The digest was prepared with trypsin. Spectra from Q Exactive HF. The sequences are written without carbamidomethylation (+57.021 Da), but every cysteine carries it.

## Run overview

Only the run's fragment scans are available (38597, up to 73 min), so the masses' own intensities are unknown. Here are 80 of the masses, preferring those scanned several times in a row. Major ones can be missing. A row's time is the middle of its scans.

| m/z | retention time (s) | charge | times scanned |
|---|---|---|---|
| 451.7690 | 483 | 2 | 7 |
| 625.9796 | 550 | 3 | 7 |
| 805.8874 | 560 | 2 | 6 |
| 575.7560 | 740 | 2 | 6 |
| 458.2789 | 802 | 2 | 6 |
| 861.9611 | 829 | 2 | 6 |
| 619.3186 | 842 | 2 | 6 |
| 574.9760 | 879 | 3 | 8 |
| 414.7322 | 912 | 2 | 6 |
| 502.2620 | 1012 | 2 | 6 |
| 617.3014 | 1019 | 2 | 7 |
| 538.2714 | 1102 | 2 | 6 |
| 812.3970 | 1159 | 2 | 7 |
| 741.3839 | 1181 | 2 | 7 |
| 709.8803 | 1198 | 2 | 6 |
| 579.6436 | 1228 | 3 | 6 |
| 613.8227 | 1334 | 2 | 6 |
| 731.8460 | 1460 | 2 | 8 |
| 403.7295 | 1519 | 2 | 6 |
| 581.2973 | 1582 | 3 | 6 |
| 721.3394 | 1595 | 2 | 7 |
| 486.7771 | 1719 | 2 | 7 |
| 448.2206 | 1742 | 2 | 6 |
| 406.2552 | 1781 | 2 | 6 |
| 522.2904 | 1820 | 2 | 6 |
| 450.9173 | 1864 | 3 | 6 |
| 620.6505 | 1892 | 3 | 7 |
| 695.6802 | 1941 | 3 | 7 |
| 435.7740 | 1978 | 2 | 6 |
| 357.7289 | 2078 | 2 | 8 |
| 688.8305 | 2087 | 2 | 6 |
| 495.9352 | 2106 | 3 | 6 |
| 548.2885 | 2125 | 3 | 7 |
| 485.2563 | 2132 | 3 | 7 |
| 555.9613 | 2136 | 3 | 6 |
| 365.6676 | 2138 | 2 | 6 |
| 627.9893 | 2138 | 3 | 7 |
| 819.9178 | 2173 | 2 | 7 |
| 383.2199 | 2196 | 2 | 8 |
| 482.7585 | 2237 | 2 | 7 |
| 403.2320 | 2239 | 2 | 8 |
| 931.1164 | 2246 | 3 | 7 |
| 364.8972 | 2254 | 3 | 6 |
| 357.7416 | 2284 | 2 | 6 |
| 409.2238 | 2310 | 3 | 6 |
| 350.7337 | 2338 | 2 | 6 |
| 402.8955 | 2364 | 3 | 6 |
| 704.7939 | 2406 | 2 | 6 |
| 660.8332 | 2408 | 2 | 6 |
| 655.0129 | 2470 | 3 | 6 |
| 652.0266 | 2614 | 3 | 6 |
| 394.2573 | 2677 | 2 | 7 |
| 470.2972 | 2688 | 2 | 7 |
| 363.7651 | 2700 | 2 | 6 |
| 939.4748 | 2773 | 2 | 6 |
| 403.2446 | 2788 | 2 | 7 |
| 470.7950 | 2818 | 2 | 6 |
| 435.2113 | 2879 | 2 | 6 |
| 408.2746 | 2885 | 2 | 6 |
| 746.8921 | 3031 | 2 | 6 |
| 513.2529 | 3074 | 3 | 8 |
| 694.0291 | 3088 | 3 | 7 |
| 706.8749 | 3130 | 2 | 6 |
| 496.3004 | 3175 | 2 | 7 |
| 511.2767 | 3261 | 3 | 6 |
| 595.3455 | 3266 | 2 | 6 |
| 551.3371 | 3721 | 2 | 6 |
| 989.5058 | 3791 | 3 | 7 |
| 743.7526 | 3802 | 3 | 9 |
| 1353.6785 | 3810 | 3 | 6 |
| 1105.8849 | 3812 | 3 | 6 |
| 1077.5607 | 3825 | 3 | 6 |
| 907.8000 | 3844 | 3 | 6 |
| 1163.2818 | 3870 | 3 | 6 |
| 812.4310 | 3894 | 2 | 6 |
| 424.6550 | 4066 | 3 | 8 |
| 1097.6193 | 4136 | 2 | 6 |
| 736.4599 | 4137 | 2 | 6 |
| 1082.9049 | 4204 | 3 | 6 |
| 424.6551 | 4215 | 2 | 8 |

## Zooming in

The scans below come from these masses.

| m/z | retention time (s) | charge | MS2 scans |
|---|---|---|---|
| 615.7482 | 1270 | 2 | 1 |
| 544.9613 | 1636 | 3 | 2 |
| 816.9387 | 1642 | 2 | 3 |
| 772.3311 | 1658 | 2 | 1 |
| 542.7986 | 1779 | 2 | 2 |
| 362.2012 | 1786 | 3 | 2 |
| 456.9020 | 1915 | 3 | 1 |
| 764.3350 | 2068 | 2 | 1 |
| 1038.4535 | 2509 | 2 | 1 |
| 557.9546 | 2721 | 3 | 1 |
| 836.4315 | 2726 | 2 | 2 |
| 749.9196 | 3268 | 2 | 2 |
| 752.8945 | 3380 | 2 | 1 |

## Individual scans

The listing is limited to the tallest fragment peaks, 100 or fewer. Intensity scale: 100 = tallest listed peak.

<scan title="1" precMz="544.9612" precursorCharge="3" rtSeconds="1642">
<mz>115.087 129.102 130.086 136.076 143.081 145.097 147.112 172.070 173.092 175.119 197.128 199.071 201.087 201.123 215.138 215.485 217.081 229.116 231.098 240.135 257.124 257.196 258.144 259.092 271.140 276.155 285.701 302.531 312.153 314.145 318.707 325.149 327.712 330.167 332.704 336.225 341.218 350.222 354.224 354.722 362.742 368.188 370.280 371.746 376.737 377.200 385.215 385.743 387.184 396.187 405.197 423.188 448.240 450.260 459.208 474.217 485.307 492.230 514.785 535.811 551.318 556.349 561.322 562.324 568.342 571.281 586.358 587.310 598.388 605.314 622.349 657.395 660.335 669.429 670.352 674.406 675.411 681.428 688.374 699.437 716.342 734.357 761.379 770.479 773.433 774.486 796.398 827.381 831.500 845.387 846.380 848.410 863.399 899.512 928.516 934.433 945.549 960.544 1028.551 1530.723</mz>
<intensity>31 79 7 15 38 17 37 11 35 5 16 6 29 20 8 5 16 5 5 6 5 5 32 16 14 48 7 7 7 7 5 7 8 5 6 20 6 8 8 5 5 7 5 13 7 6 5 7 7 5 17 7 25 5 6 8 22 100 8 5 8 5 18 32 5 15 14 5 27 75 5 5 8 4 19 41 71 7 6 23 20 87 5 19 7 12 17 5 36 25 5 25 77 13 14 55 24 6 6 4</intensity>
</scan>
Interpretation: KKLDLTAEELSEEK 99%
Peak labels:
147.11 → y1
276.16 → y2
405.20 → y3
492.23 → y4
605.31 → y5
734.36 → y6
863.40 → y7
934.43 → y8
257.20 → b2
129.10 → b2(2+)
370.28 → b3
485.31 → b4
598.39 → b5
699.44 → b6
350.22 → b6(2+)
770.48 → b7
385.74 → b7(2+)
899.51 → b8
450.26 → b8(2+)
1028.55 → b9
514.79 → b9(2+)
130.09 → y1-NH3
258.14 → y2-H2O
387.18 → y3-H2O
474.22 → y4-H2O
587.31 → y5-H2O
716.34 → y6-H2O
845.39 → y7-H2O
846.38 → y7-NH3
459.21 → y8-NH3(2+)
681.43 → b6-H2O
341.22 → b6-H2O(2+)
376.74 → b7-H2O(2+)
562.32 → b10-H2O(2+)
670.35 → b12-H2O(2+)
145.10 → int TA-CO
173.09 → int TA
197.13 → int LT-H2O
199.07 → int SE-H2O
201.09 → int AE
201.12 → int LS
215.14 → int LT
217.08 → int SE
229.12 → int LD
231.10 → int EE-CO
259.09 → int EE
312.15 → int DLT-H2O
330.17 → int DLT

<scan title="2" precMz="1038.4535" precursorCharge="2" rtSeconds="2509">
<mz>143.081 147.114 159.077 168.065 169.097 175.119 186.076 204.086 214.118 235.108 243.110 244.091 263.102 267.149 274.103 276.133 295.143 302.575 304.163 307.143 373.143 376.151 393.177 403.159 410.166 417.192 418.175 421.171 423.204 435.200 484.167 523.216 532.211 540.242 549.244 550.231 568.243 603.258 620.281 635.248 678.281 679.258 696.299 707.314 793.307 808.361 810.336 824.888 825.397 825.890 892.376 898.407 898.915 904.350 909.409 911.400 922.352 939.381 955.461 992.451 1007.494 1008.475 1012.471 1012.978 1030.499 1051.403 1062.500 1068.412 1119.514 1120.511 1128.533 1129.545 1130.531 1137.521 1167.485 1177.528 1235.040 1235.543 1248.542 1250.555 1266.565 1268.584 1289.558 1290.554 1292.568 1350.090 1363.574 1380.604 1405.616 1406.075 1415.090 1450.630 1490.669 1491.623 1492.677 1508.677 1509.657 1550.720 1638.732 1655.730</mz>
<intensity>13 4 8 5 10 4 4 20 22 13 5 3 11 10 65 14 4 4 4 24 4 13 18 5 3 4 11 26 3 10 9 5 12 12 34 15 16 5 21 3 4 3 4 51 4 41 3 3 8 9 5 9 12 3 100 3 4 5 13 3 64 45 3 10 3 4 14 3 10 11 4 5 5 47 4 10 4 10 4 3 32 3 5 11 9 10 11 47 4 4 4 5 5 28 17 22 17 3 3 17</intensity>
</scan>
Interpretation: SADFFQNEEVTTSANQCK 99%
Peak labels:
147.11 → y1
307.14 → y2
435.20 → y3
549.24 → y4
620.28 → y5
707.31 → y6
808.36 → y7
909.41 → y8
1008.48 → y9
1137.52 → y10
1266.57 → y11
1380.60 → y12
1508.68 → y13
1655.73 → y14
159.08 → b2
274.10 → b3
421.17 → b4
568.24 → b5
696.30 → b6
810.34 → b7
939.38 → b8
1167.49 → b10
417.19 → y3-H2O
418.18 → y3-NH3
603.26 → y5-NH3
892.38 → y8-NH3
1119.51 → y10-H2O
1248.54 → y11-H2O
1363.57 → y12-NH3
1491.62 → y13-NH3
403.16 → b4-H2O
550.23 → b5-H2O
678.28 → b6-H2O
793.31 → b7-NH3
922.35 → b8-NH3
1051.40 → b9-NH3
1509.66 → b14-H2O
393.18 → a4
540.24 → a5
235.11 → int DF-CO
243.11 → int QN
244.09 → int NE
263.10 → int DF
267.15 → int FF-CO
276.13 → int FQ
295.14 → int FF
423.20 → int FFQ
1120.51 → y10-H2O M+1

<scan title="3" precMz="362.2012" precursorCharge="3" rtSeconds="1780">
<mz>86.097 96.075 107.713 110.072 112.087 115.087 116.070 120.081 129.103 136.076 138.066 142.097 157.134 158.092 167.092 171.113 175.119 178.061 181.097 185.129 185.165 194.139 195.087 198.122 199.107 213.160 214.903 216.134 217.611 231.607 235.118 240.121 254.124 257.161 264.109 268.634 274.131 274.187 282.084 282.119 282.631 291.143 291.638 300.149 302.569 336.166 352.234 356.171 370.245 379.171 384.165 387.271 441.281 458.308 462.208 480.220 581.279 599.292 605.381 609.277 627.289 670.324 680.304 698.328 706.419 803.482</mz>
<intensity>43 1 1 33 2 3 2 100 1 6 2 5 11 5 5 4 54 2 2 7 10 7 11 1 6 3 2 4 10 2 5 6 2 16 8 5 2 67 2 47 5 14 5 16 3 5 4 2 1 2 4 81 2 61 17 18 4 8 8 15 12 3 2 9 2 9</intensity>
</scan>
Interpretation: SGHPTFALVR 99%
Peak labels:
175.12 → y1
274.19 → y2
387.27 → y3
194.14 → y3(2+)
458.31 → y4
605.38 → y5
706.42 → y6
803.48 → y7
282.12 → b3
379.17 → b4
480.22 → b5
627.29 → b6
698.33 → b7
158.09 → y1-NH3
257.16 → y2-NH3
370.25 → y3-NH3
441.28 → y4-NH3
264.11 → b3-H2O
462.21 → b5-H2O
231.61 → b5-H2O(2+)
609.28 → b6-H2O
254.12 → a3
599.29 → a6
157.13 → int AL-CO
167.09 → int GH-CO
171.11 → int PT-CO
181.10 → int PT-H2O
185.13 → int AL
185.17 → int LV-CO
195.09 → int GH
199.11 → int PT
213.16 → int LV
235.12 → int HP
336.17 → int HPT
86.10 → imm(L/I)
110.07 → imm(H)
112.09 → imm(R-NH3)
120.08 → imm(F)

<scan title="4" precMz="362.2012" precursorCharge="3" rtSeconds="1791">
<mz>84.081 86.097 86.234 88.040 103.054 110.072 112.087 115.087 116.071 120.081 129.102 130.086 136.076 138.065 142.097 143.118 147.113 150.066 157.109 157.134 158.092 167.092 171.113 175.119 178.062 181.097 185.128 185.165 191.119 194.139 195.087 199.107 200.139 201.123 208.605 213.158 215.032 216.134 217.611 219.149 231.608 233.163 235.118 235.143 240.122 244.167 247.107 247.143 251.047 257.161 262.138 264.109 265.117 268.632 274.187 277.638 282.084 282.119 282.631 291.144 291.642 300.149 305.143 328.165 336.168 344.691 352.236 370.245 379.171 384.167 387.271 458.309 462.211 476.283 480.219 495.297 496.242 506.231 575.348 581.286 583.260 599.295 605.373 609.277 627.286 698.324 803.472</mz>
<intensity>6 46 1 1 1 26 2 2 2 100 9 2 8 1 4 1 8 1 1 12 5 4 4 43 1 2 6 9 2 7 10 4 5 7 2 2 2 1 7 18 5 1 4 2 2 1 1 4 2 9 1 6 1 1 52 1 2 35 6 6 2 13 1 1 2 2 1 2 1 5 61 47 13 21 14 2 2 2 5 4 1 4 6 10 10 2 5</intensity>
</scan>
The same precursor as scan 3 and at about the same time. Recurring here: that scan's b7, y1, y2, y3, y3(2+), y4, y5 and y7.
Interpretation: SGHPTFALVR 99%
Peak labels:
175.12 → y1
274.19 → y2
387.27 → y3
194.14 → y3(2+)
458.31 → y4
605.37 → y5
803.47 → y7
282.12 → b3
379.17 → b4
480.22 → b5
627.29 → b6
698.32 → b7
157.11 → y1-H2O
158.09 → y1-NH3
257.16 → y2-NH3
370.25 → y3-NH3
264.11 → b3-H2O
462.21 → b5-H2O
231.61 → b5-H2O(2+)
609.28 → b6-H2O
305.14 → b6-H2O(2+)
599.30 → a6
157.13 → int AL-CO
167.09 → int GH-CO
171.11 → int PT-CO
181.10 → int PT-H2O
185.13 → int AL
185.17 → int LV-CO
195.09 → int GH
199.11 → int PT
213.16 → int LV
235.12 → int HP
336.17 → int HPT
86.10 → imm(L/I)
110.07 → imm(H)
112.09 → imm(R-NH3)
120.08 → imm(F)

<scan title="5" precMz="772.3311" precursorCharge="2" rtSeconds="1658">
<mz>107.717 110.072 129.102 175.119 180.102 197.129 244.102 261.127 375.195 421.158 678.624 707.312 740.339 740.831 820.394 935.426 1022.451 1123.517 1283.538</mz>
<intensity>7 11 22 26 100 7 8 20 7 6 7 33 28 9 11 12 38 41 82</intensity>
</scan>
Interpretation: LM(+15.99)CTSEVCTAAER 99%
Peak labels:
175.12 → y1
375.20 → y3
707.31 → y6
935.43 → y8
1022.45 → y9
1123.52 → y10
1283.54 → y11
261.13 → b2
421.16 → b3
197.13 → b2-CH4SO

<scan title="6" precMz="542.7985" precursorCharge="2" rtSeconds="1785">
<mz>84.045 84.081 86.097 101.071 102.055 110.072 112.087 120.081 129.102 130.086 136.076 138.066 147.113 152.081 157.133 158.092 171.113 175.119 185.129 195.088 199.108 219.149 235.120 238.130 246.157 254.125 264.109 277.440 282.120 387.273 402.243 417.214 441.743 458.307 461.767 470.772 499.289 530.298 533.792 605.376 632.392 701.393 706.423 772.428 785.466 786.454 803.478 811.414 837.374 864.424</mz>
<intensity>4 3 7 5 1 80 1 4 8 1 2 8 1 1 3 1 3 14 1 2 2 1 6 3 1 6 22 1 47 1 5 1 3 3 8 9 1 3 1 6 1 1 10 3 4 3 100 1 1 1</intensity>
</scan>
The same neutral mass as scan 3, at another charge and at about the same time. The peaks in common include that scan's b3, y1, y3, y4, y5, y6 and y7.
Interpretation: SGHPTFALVR 99%
Peak labels:
175.12 → y1
387.27 → y3
458.31 → y4
605.38 → y5
706.42 → y6
803.48 → y7
402.24 → y7(2+)
470.77 → y8(2+)
282.12 → b3
811.41 → b8
158.09 → y1-NH3
785.47 → y7-H2O
786.45 → y7-NH3
461.77 → y8-H2O(2+)
264.11 → b3-H2O
254.13 → a3
533.79 → p-H2O(2+)
157.13 → int AL-CO
171.11 → int PT-CO
185.13 → int AL
195.09 → int GH
199.11 → int PT
235.12 → int HP
417.21 → int PTFA
530.30 → int PTFAL
86.10 → imm(L/I)
110.07 → imm(H)
112.09 → imm(R-NH3)
120.08 → imm(F)

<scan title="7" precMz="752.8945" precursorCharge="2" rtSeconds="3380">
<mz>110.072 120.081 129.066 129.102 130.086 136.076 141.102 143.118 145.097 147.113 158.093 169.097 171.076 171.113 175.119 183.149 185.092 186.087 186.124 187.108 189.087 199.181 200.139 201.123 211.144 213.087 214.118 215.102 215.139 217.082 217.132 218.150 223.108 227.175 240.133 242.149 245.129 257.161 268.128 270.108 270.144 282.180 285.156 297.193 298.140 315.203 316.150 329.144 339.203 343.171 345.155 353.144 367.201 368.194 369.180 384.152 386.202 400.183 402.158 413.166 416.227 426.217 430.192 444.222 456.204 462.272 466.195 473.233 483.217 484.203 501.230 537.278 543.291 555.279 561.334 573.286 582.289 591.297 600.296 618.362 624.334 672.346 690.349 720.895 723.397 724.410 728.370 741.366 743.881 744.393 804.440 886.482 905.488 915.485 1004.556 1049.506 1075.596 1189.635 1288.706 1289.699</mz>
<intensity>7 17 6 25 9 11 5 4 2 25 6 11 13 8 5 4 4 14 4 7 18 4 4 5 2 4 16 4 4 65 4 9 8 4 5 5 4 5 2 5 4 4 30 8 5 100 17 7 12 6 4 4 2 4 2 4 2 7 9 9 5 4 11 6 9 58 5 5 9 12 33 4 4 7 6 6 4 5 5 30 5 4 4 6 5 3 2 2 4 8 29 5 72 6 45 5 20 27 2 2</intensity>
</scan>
Interpretation: TDVNAVTWGVFPAK 99%
Peak labels:
147.11 → y1
218.15 → y2
315.20 → y3
462.27 → y4
561.33 → y5
618.36 → y6
804.44 → y7
905.49 → y8
1004.56 → y9
1075.60 → y10
1189.64 → y11
1288.71 → y12
217.08 → b2
316.15 → b3
430.19 → b4
501.23 → b5
600.30 → b6
129.10 → y1-H2O
130.09 → y1-NH3
200.14 → y2-H2O
201.12 → y2-NH3
297.19 → y3-H2O
298.14 → b3-H2O
413.17 → b4-NH3
483.22 → b5-H2O
484.20 → b5-NH3
582.29 → b6-H2O
189.09 → a2
473.23 → a5
743.88 → p-H2O(2+)
141.10 → int PA-CO
143.12 → int AV-CO
158.09 → int NA-CO
169.10 → int PA
171.11 → int AV
186.09 → int NA
186.12 → int VN-CO
187.11 → int DV-CO
214.12 → int VN
215.10 → int DV
217.13 → int FP-CO
245.13 → int FP
285.16 → int VNA
329.14 → int DVN
345.16 → int TWG
386.20 → int NAVT
400.18 → int DVNA
444.22 → int VTWG
120.08 → imm(F)
1289.70 → y12 M+1

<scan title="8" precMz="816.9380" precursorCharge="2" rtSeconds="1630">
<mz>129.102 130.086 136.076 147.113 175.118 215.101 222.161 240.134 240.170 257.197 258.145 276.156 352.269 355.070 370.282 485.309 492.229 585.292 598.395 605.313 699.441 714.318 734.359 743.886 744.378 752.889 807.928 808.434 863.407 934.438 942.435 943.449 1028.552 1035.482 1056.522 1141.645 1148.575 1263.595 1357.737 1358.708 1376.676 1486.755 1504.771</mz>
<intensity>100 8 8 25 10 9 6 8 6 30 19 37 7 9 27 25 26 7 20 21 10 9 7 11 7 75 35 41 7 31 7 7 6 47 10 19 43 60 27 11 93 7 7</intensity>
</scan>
Same neutral mass as scan 1, at another charge and at about the same time. Recurring here: scan 1's b9, y1, y2, y4, y5, y6, y7 and y8.
Interpretation: KKLDLTAEELSEEK 99%
Peak labels:
147.11 → y1
276.16 → y2
492.23 → y4
605.31 → y5
734.36 → y6
863.41 → y7
934.44 → y8
1035.48 → y9
1148.58 → y10
1263.60 → y11
1376.68 → y12
1504.77 → y13
752.89 → y13(2+)
257.20 → b2
370.28 → b3
485.31 → b4
598.40 → b5
699.44 → b6
1028.55 → b9
1141.65 → b10
1357.74 → b12
1486.76 → b13
743.89 → b13(2+)
129.10 → y1-H2O
130.09 → y1-NH3
258.15 → y2-H2O
744.38 → y13-NH3(2+)
240.17 → b2-NH3
352.27 → b3-H2O
807.93 → p-H2O(2+)
808.43 → p-NH3(2+)

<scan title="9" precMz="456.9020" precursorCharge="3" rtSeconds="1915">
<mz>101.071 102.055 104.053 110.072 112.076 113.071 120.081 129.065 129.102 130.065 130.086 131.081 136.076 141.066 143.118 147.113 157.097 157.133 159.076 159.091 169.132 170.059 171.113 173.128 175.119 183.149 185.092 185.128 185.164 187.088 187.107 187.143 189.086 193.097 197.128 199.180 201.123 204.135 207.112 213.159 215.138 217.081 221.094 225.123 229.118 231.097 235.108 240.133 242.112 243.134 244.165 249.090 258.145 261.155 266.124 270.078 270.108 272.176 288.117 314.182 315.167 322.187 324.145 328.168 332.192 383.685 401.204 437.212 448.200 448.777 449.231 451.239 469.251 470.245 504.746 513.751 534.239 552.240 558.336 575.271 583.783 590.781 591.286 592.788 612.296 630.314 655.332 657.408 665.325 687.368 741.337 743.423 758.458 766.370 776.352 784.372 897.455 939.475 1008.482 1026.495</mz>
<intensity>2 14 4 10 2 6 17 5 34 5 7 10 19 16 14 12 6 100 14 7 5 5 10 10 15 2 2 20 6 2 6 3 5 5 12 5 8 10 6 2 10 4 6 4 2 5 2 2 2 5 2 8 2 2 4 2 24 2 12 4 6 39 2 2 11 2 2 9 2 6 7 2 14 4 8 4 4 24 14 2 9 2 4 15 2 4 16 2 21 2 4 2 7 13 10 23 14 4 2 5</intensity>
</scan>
Interpretation: AIGTEIEWHQGK 75%
Peak labels:
147.11 → y1
204.14 → y2
332.19 → y3
469.25 → y4
655.33 → y5
328.17 → y5(2+)
784.37 → y6
897.46 → y7
449.23 → y7(2+)
1026.50 → y8
513.75 → y8(2+)
592.79 → y10(2+)
185.13 → b2
129.10 → y1-H2O
130.09 → y1-NH3
187.11 → y2-NH3
314.18 → y3-H2O
315.17 → y3-NH3
451.24 → y4-H2O
766.37 → y6-H2O
383.69 → y6-H2O(2+)
1008.48 → y8-H2O
504.75 → y8-H2O(2+)
583.78 → y10-H2O(2+)
157.13 → a2
270.11 → int GTE-H2O
288.12 → int GTE
401.20 → int IGTE
101.07 → imm(Q)
102.06 → imm(E)
110.07 → imm(H)
159.09 → imm(W)

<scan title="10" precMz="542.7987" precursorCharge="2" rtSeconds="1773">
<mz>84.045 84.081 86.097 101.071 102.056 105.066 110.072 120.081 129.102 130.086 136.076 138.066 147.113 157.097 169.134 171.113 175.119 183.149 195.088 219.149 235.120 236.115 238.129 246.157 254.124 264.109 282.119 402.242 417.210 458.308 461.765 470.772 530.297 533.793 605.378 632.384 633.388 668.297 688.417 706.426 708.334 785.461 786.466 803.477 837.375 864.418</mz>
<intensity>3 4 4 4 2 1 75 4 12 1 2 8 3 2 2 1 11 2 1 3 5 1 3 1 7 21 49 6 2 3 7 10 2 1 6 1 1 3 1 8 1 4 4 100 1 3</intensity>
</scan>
The same precursor as scan 6 and at about the same time. Shared peaks include that scan's b3, y1, y4, y5, y6, y7, y7(2+) and y8(2+).
Interpretation: SGHPTFALVR 99%
Peak labels:
175.12 → y1
458.31 → y4
605.38 → y5
706.43 → y6
803.48 → y7
402.24 → y7(2+)
470.77 → y8(2+)
282.12 → b3
688.42 → y6-H2O
785.46 → y7-H2O
461.77 → y8-H2O(2+)
264.11 → b3-H2O
254.12 → a3
533.79 → p-H2O(2+)
195.09 → int GH
235.12 → int HP
417.21 → int PTFA
530.30 → int PTFAL
86.10 → imm(L/I)
110.07 → imm(H)
120.08 → imm(F)

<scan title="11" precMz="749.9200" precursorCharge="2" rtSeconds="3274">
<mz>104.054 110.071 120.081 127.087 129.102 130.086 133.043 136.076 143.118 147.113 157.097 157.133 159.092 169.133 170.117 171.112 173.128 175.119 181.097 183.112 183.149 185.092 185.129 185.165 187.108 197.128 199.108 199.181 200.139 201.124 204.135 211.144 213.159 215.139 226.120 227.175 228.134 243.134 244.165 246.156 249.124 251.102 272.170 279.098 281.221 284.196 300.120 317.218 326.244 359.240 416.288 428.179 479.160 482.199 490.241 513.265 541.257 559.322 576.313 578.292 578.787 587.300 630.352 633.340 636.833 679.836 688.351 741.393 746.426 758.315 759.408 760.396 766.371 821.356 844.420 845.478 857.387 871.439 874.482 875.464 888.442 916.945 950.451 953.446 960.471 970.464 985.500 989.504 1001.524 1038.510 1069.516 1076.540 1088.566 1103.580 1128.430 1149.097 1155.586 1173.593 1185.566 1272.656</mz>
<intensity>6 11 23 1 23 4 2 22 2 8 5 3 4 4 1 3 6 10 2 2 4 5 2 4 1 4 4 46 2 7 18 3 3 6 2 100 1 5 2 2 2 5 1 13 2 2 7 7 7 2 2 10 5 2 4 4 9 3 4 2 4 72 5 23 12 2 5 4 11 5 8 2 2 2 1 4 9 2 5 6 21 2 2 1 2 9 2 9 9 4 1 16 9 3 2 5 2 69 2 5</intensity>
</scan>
Interpretation: LLVPSDQIGCVIGK 99%
Peak labels:
147.11 → y1
204.14 → y2
317.22 → y3
416.29 → y4
576.31 → y5
633.34 → y6
746.43 → y7
874.48 → y8
989.50 → y9
1076.54 → y10
1173.59 → y11
587.30 → y11(2+)
1272.66 → y12
636.83 → y12(2+)
227.18 → b2
326.24 → b3
129.10 → y1-H2O
130.09 → y1-NH3
187.11 → y2-NH3
1155.59 → y11-H2O
578.29 → y11-H2O(2+)
578.79 → y11-NH3(2+)
199.18 → a2
143.12 → int IG-CO
157.10 → int PS-CO
169.13 → int VP-CO
171.11 → int IG
185.09 → int PS
185.17 → int LV-CO
197.13 → int VP
213.16 → int LV
300.12 → int PSD
428.18 → int PSDQ
541.26 → int PSDQI
133.04 → imm(C(cam))

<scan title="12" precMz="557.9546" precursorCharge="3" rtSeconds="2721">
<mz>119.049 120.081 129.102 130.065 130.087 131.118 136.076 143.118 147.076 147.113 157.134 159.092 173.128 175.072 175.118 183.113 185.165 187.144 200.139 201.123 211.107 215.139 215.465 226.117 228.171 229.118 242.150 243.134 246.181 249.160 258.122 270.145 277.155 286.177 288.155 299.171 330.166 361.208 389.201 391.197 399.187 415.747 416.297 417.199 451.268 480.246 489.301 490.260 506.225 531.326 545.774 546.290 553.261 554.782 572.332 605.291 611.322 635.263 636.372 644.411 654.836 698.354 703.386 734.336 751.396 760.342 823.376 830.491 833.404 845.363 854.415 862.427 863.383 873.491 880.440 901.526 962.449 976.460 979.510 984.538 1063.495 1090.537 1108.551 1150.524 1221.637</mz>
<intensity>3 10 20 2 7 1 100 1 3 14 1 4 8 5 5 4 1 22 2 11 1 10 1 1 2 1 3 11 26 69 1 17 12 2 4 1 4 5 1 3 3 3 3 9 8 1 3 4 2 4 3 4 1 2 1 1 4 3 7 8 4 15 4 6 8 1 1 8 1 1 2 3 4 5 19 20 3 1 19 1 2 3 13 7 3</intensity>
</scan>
Interpretation: YLSSLEVEDFKDVK 99%
Peak labels:
147.11 → y1
246.18 → y2
361.21 → y3
489.30 → y4
636.37 → y5
751.40 → y6
880.44 → y7
979.51 → y8
490.26 → y8(2+)
1108.55 → y9
554.78 → y9(2+)
1221.64 → y10
611.32 → y10(2+)
654.84 → y11(2+)
698.35 → y12(2+)
277.16 → b2
129.10 → y1-H2O
130.09 → y1-NH3
228.17 → y2-H2O
862.43 → y7-H2O
1090.54 → y9-H2O
545.77 → y9-H2O(2+)
546.29 → b5-H2O
249.16 → a2
147.08 → int SS-CO
173.13 → int LS-CO
175.07 → int SS
183.11 → int LS-H2O
201.12 → int LS
211.11 → int EV-H2O
215.14 → int LE-CO
229.12 → int EV
243.13 → int LE
270.15 → int LSS-H2O
288.16 → int LSS
330.17 → int SLE
391.20 → int DFK
417.20 → int SSLE
506.23 → int DFKD
120.08 → imm(F)
136.08 → imm(Y)

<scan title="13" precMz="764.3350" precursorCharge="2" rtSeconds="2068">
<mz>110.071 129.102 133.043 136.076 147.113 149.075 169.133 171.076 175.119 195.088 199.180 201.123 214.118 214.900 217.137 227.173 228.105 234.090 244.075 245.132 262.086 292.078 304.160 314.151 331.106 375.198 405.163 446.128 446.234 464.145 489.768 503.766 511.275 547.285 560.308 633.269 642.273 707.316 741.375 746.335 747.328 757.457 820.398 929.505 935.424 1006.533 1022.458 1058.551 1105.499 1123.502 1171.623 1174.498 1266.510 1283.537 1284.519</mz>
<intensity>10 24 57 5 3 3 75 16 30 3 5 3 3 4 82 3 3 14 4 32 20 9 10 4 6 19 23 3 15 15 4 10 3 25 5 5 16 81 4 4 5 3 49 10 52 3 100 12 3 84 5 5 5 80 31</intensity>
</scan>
Compared with scan 5, the neutral mass is about 15.99 Da lighter. Recurring here: that scan's y1, y3, y6, y8, y9, y10 and y11. Shifted by that mass: scan 5's b2 to 245.13, b3 to 405.16.
Interpretation: LMCTSEVCTAAER 99%
Peak labels:
175.12 → y1
304.16 → y2
375.20 → y3
446.23 → y4
547.29 → y5
707.32 → y6
935.42 → y8
1022.46 → y9
1123.50 → y10
1283.54 → y11
642.27 → y11(2+)
245.13 → b2
405.16 → b3
1105.50 → y10-H2O
1266.51 → y11-NH3
633.27 → y11-H2O(2+)
217.14 → a2
234.09 → int CT-CO
244.08 → int CT-H2O
262.09 → int CT
292.08 → int MC
133.04 → imm(C(cam))

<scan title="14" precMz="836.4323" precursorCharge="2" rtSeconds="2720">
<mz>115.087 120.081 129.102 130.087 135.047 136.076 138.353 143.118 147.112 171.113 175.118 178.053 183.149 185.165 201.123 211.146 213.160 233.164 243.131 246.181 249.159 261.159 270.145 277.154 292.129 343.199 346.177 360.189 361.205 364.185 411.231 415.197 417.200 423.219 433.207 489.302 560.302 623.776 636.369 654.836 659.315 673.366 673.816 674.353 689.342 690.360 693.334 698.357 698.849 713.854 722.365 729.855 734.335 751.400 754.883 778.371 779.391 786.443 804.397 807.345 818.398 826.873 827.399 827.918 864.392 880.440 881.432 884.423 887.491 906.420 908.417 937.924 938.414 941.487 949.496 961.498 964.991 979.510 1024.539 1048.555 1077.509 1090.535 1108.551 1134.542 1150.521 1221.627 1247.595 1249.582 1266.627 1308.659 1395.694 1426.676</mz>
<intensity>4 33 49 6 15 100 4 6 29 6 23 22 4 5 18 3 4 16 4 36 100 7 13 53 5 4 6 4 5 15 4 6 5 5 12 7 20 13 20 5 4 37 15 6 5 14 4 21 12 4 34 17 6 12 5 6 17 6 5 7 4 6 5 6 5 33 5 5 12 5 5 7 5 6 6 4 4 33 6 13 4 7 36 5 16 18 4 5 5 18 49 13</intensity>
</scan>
The same neutral mass as scan 12, in a different charge state and at about the same time. Recurring here: that scan's y5, y6, y7, y8, y9, y10, y11(2+) and y12(2+).
Interpretation: YLSSLEVEDFKDVK 90%
Peak labels:
147.11 → y1
246.18 → y2
361.21 → y3
489.30 → y4
636.37 → y5
751.40 → y6
880.44 → y7
979.51 → y8
1108.55 → y9
1221.63 → y10
1308.66 → y11
654.84 → y11(2+)
1395.69 → y12
698.36 → y12(2+)
754.88 → y13(2+)
277.15 → b2
364.19 → b3
693.33 → b6
1426.68 → b12
129.10 → y1-H2O
130.09 → y1-NH3
343.20 → y3-H2O
961.50 → y8-H2O
1090.54 → y9-H2O
689.34 → y12-H2O(2+)
346.18 → b3-H2O
433.21 → b4-H2O
249.16 → a2
827.92 → p-NH3(2+)
201.12 → int LS
243.13 → int LE
417.20 → int SSLE
120.08 → imm(F)
136.08 → imm(Y)

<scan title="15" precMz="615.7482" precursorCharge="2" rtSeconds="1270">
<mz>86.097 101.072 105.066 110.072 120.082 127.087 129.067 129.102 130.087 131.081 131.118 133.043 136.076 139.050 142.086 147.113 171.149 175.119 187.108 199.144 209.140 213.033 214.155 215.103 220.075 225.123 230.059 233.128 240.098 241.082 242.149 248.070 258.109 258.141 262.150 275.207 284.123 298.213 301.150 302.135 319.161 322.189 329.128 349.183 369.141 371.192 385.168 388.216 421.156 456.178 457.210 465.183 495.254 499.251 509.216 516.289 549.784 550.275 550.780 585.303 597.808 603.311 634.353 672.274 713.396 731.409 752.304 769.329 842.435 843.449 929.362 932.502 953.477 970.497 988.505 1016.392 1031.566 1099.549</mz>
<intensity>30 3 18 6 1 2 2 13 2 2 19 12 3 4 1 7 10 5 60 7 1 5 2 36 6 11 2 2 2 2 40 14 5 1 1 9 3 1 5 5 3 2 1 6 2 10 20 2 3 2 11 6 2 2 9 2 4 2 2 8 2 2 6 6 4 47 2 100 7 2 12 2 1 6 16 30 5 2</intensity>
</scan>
Interpretation: DVSCPYCSSR 99%
Peak labels:
175.12 → y1
262.15 → y2
349.18 → y3
509.22 → y4
672.27 → y5
769.33 → y6
385.17 → y6(2+)
929.36 → y7
465.18 → y7(2+)
1016.39 → y8
215.10 → b2
302.14 → b3
752.30 → y6-NH3
456.18 → y7-H2O(2+)
284.12 → b3-H2O
187.11 → a2
220.08 → int SC-CO
230.06 → int SC-H2O
248.07 → int SC
421.16 → int CPY
133.04 → imm(C(cam))
136.08 → imm(Y)

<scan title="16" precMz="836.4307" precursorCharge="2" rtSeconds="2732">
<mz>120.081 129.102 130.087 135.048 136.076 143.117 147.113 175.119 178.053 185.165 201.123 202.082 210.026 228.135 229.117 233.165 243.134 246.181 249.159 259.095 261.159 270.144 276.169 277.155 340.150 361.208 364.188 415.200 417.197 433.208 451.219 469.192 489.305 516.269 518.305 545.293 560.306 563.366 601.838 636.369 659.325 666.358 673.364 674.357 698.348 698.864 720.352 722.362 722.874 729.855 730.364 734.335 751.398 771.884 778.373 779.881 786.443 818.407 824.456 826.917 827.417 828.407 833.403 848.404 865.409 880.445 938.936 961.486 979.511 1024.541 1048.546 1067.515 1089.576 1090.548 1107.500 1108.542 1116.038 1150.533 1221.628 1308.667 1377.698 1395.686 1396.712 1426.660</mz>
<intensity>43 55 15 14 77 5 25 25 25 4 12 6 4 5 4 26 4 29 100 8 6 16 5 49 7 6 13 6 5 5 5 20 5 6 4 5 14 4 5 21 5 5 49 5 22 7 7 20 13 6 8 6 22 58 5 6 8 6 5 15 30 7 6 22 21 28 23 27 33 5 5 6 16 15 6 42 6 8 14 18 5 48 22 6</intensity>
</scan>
The same precursor as scan 14 and at about the same time. Recurring here: scan 14's y6, y7, y8, y9, y10, y11, y12 and y12(2+).
Interpretation: YLSSLEVEDFKDVK 99%
Peak labels:
147.11 → y1
246.18 → y2
361.21 → y3
489.31 → y4
636.37 → y5
751.40 → y6
880.45 → y7
979.51 → y8
1108.54 → y9
1221.63 → y10
1308.67 → y11
1395.69 → y12
698.35 → y12(2+)
277.16 → b2
364.19 → b3
451.22 → b4
1426.66 → b12
129.10 → y1-H2O
130.09 → y1-NH3
961.49 → y8-H2O
1090.55 → y9-H2O
1377.70 → y12-H2O
433.21 → b4-H2O
249.16 → a2
827.42 → p-H2O(2+)
201.12 → int LS
229.12 → int EV
243.13 → int LE
276.17 → int FK
417.20 → int SSLE
120.08 → imm(F)
136.08 → imm(Y)

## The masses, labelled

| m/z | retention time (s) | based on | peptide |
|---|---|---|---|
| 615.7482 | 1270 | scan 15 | DVSCPYCSSR |
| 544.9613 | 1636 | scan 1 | KKLDLTAEELSEEK |
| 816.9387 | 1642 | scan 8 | KKLDLTAEELSEEK |
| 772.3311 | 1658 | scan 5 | LM(+15.99)CTSEVCTAAER |
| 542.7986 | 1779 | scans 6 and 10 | SGHPTFALVR |
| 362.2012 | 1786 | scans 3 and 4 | SGHPTFALVR |
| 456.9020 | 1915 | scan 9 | AIGTEIEWHQGK (uncertain) |
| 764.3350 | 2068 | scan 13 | LMCTSEVCTAAER |
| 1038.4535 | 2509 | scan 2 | SADFFQNEEVTTSANQCK |
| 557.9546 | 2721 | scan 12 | YLSSLEVEDFKDVK |
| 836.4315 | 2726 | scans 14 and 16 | YLSSLEVEDFKDVK |
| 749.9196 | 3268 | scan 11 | LLVPSDQIGCVIGK |
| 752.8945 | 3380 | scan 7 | TDVNAVTWGVFPAK |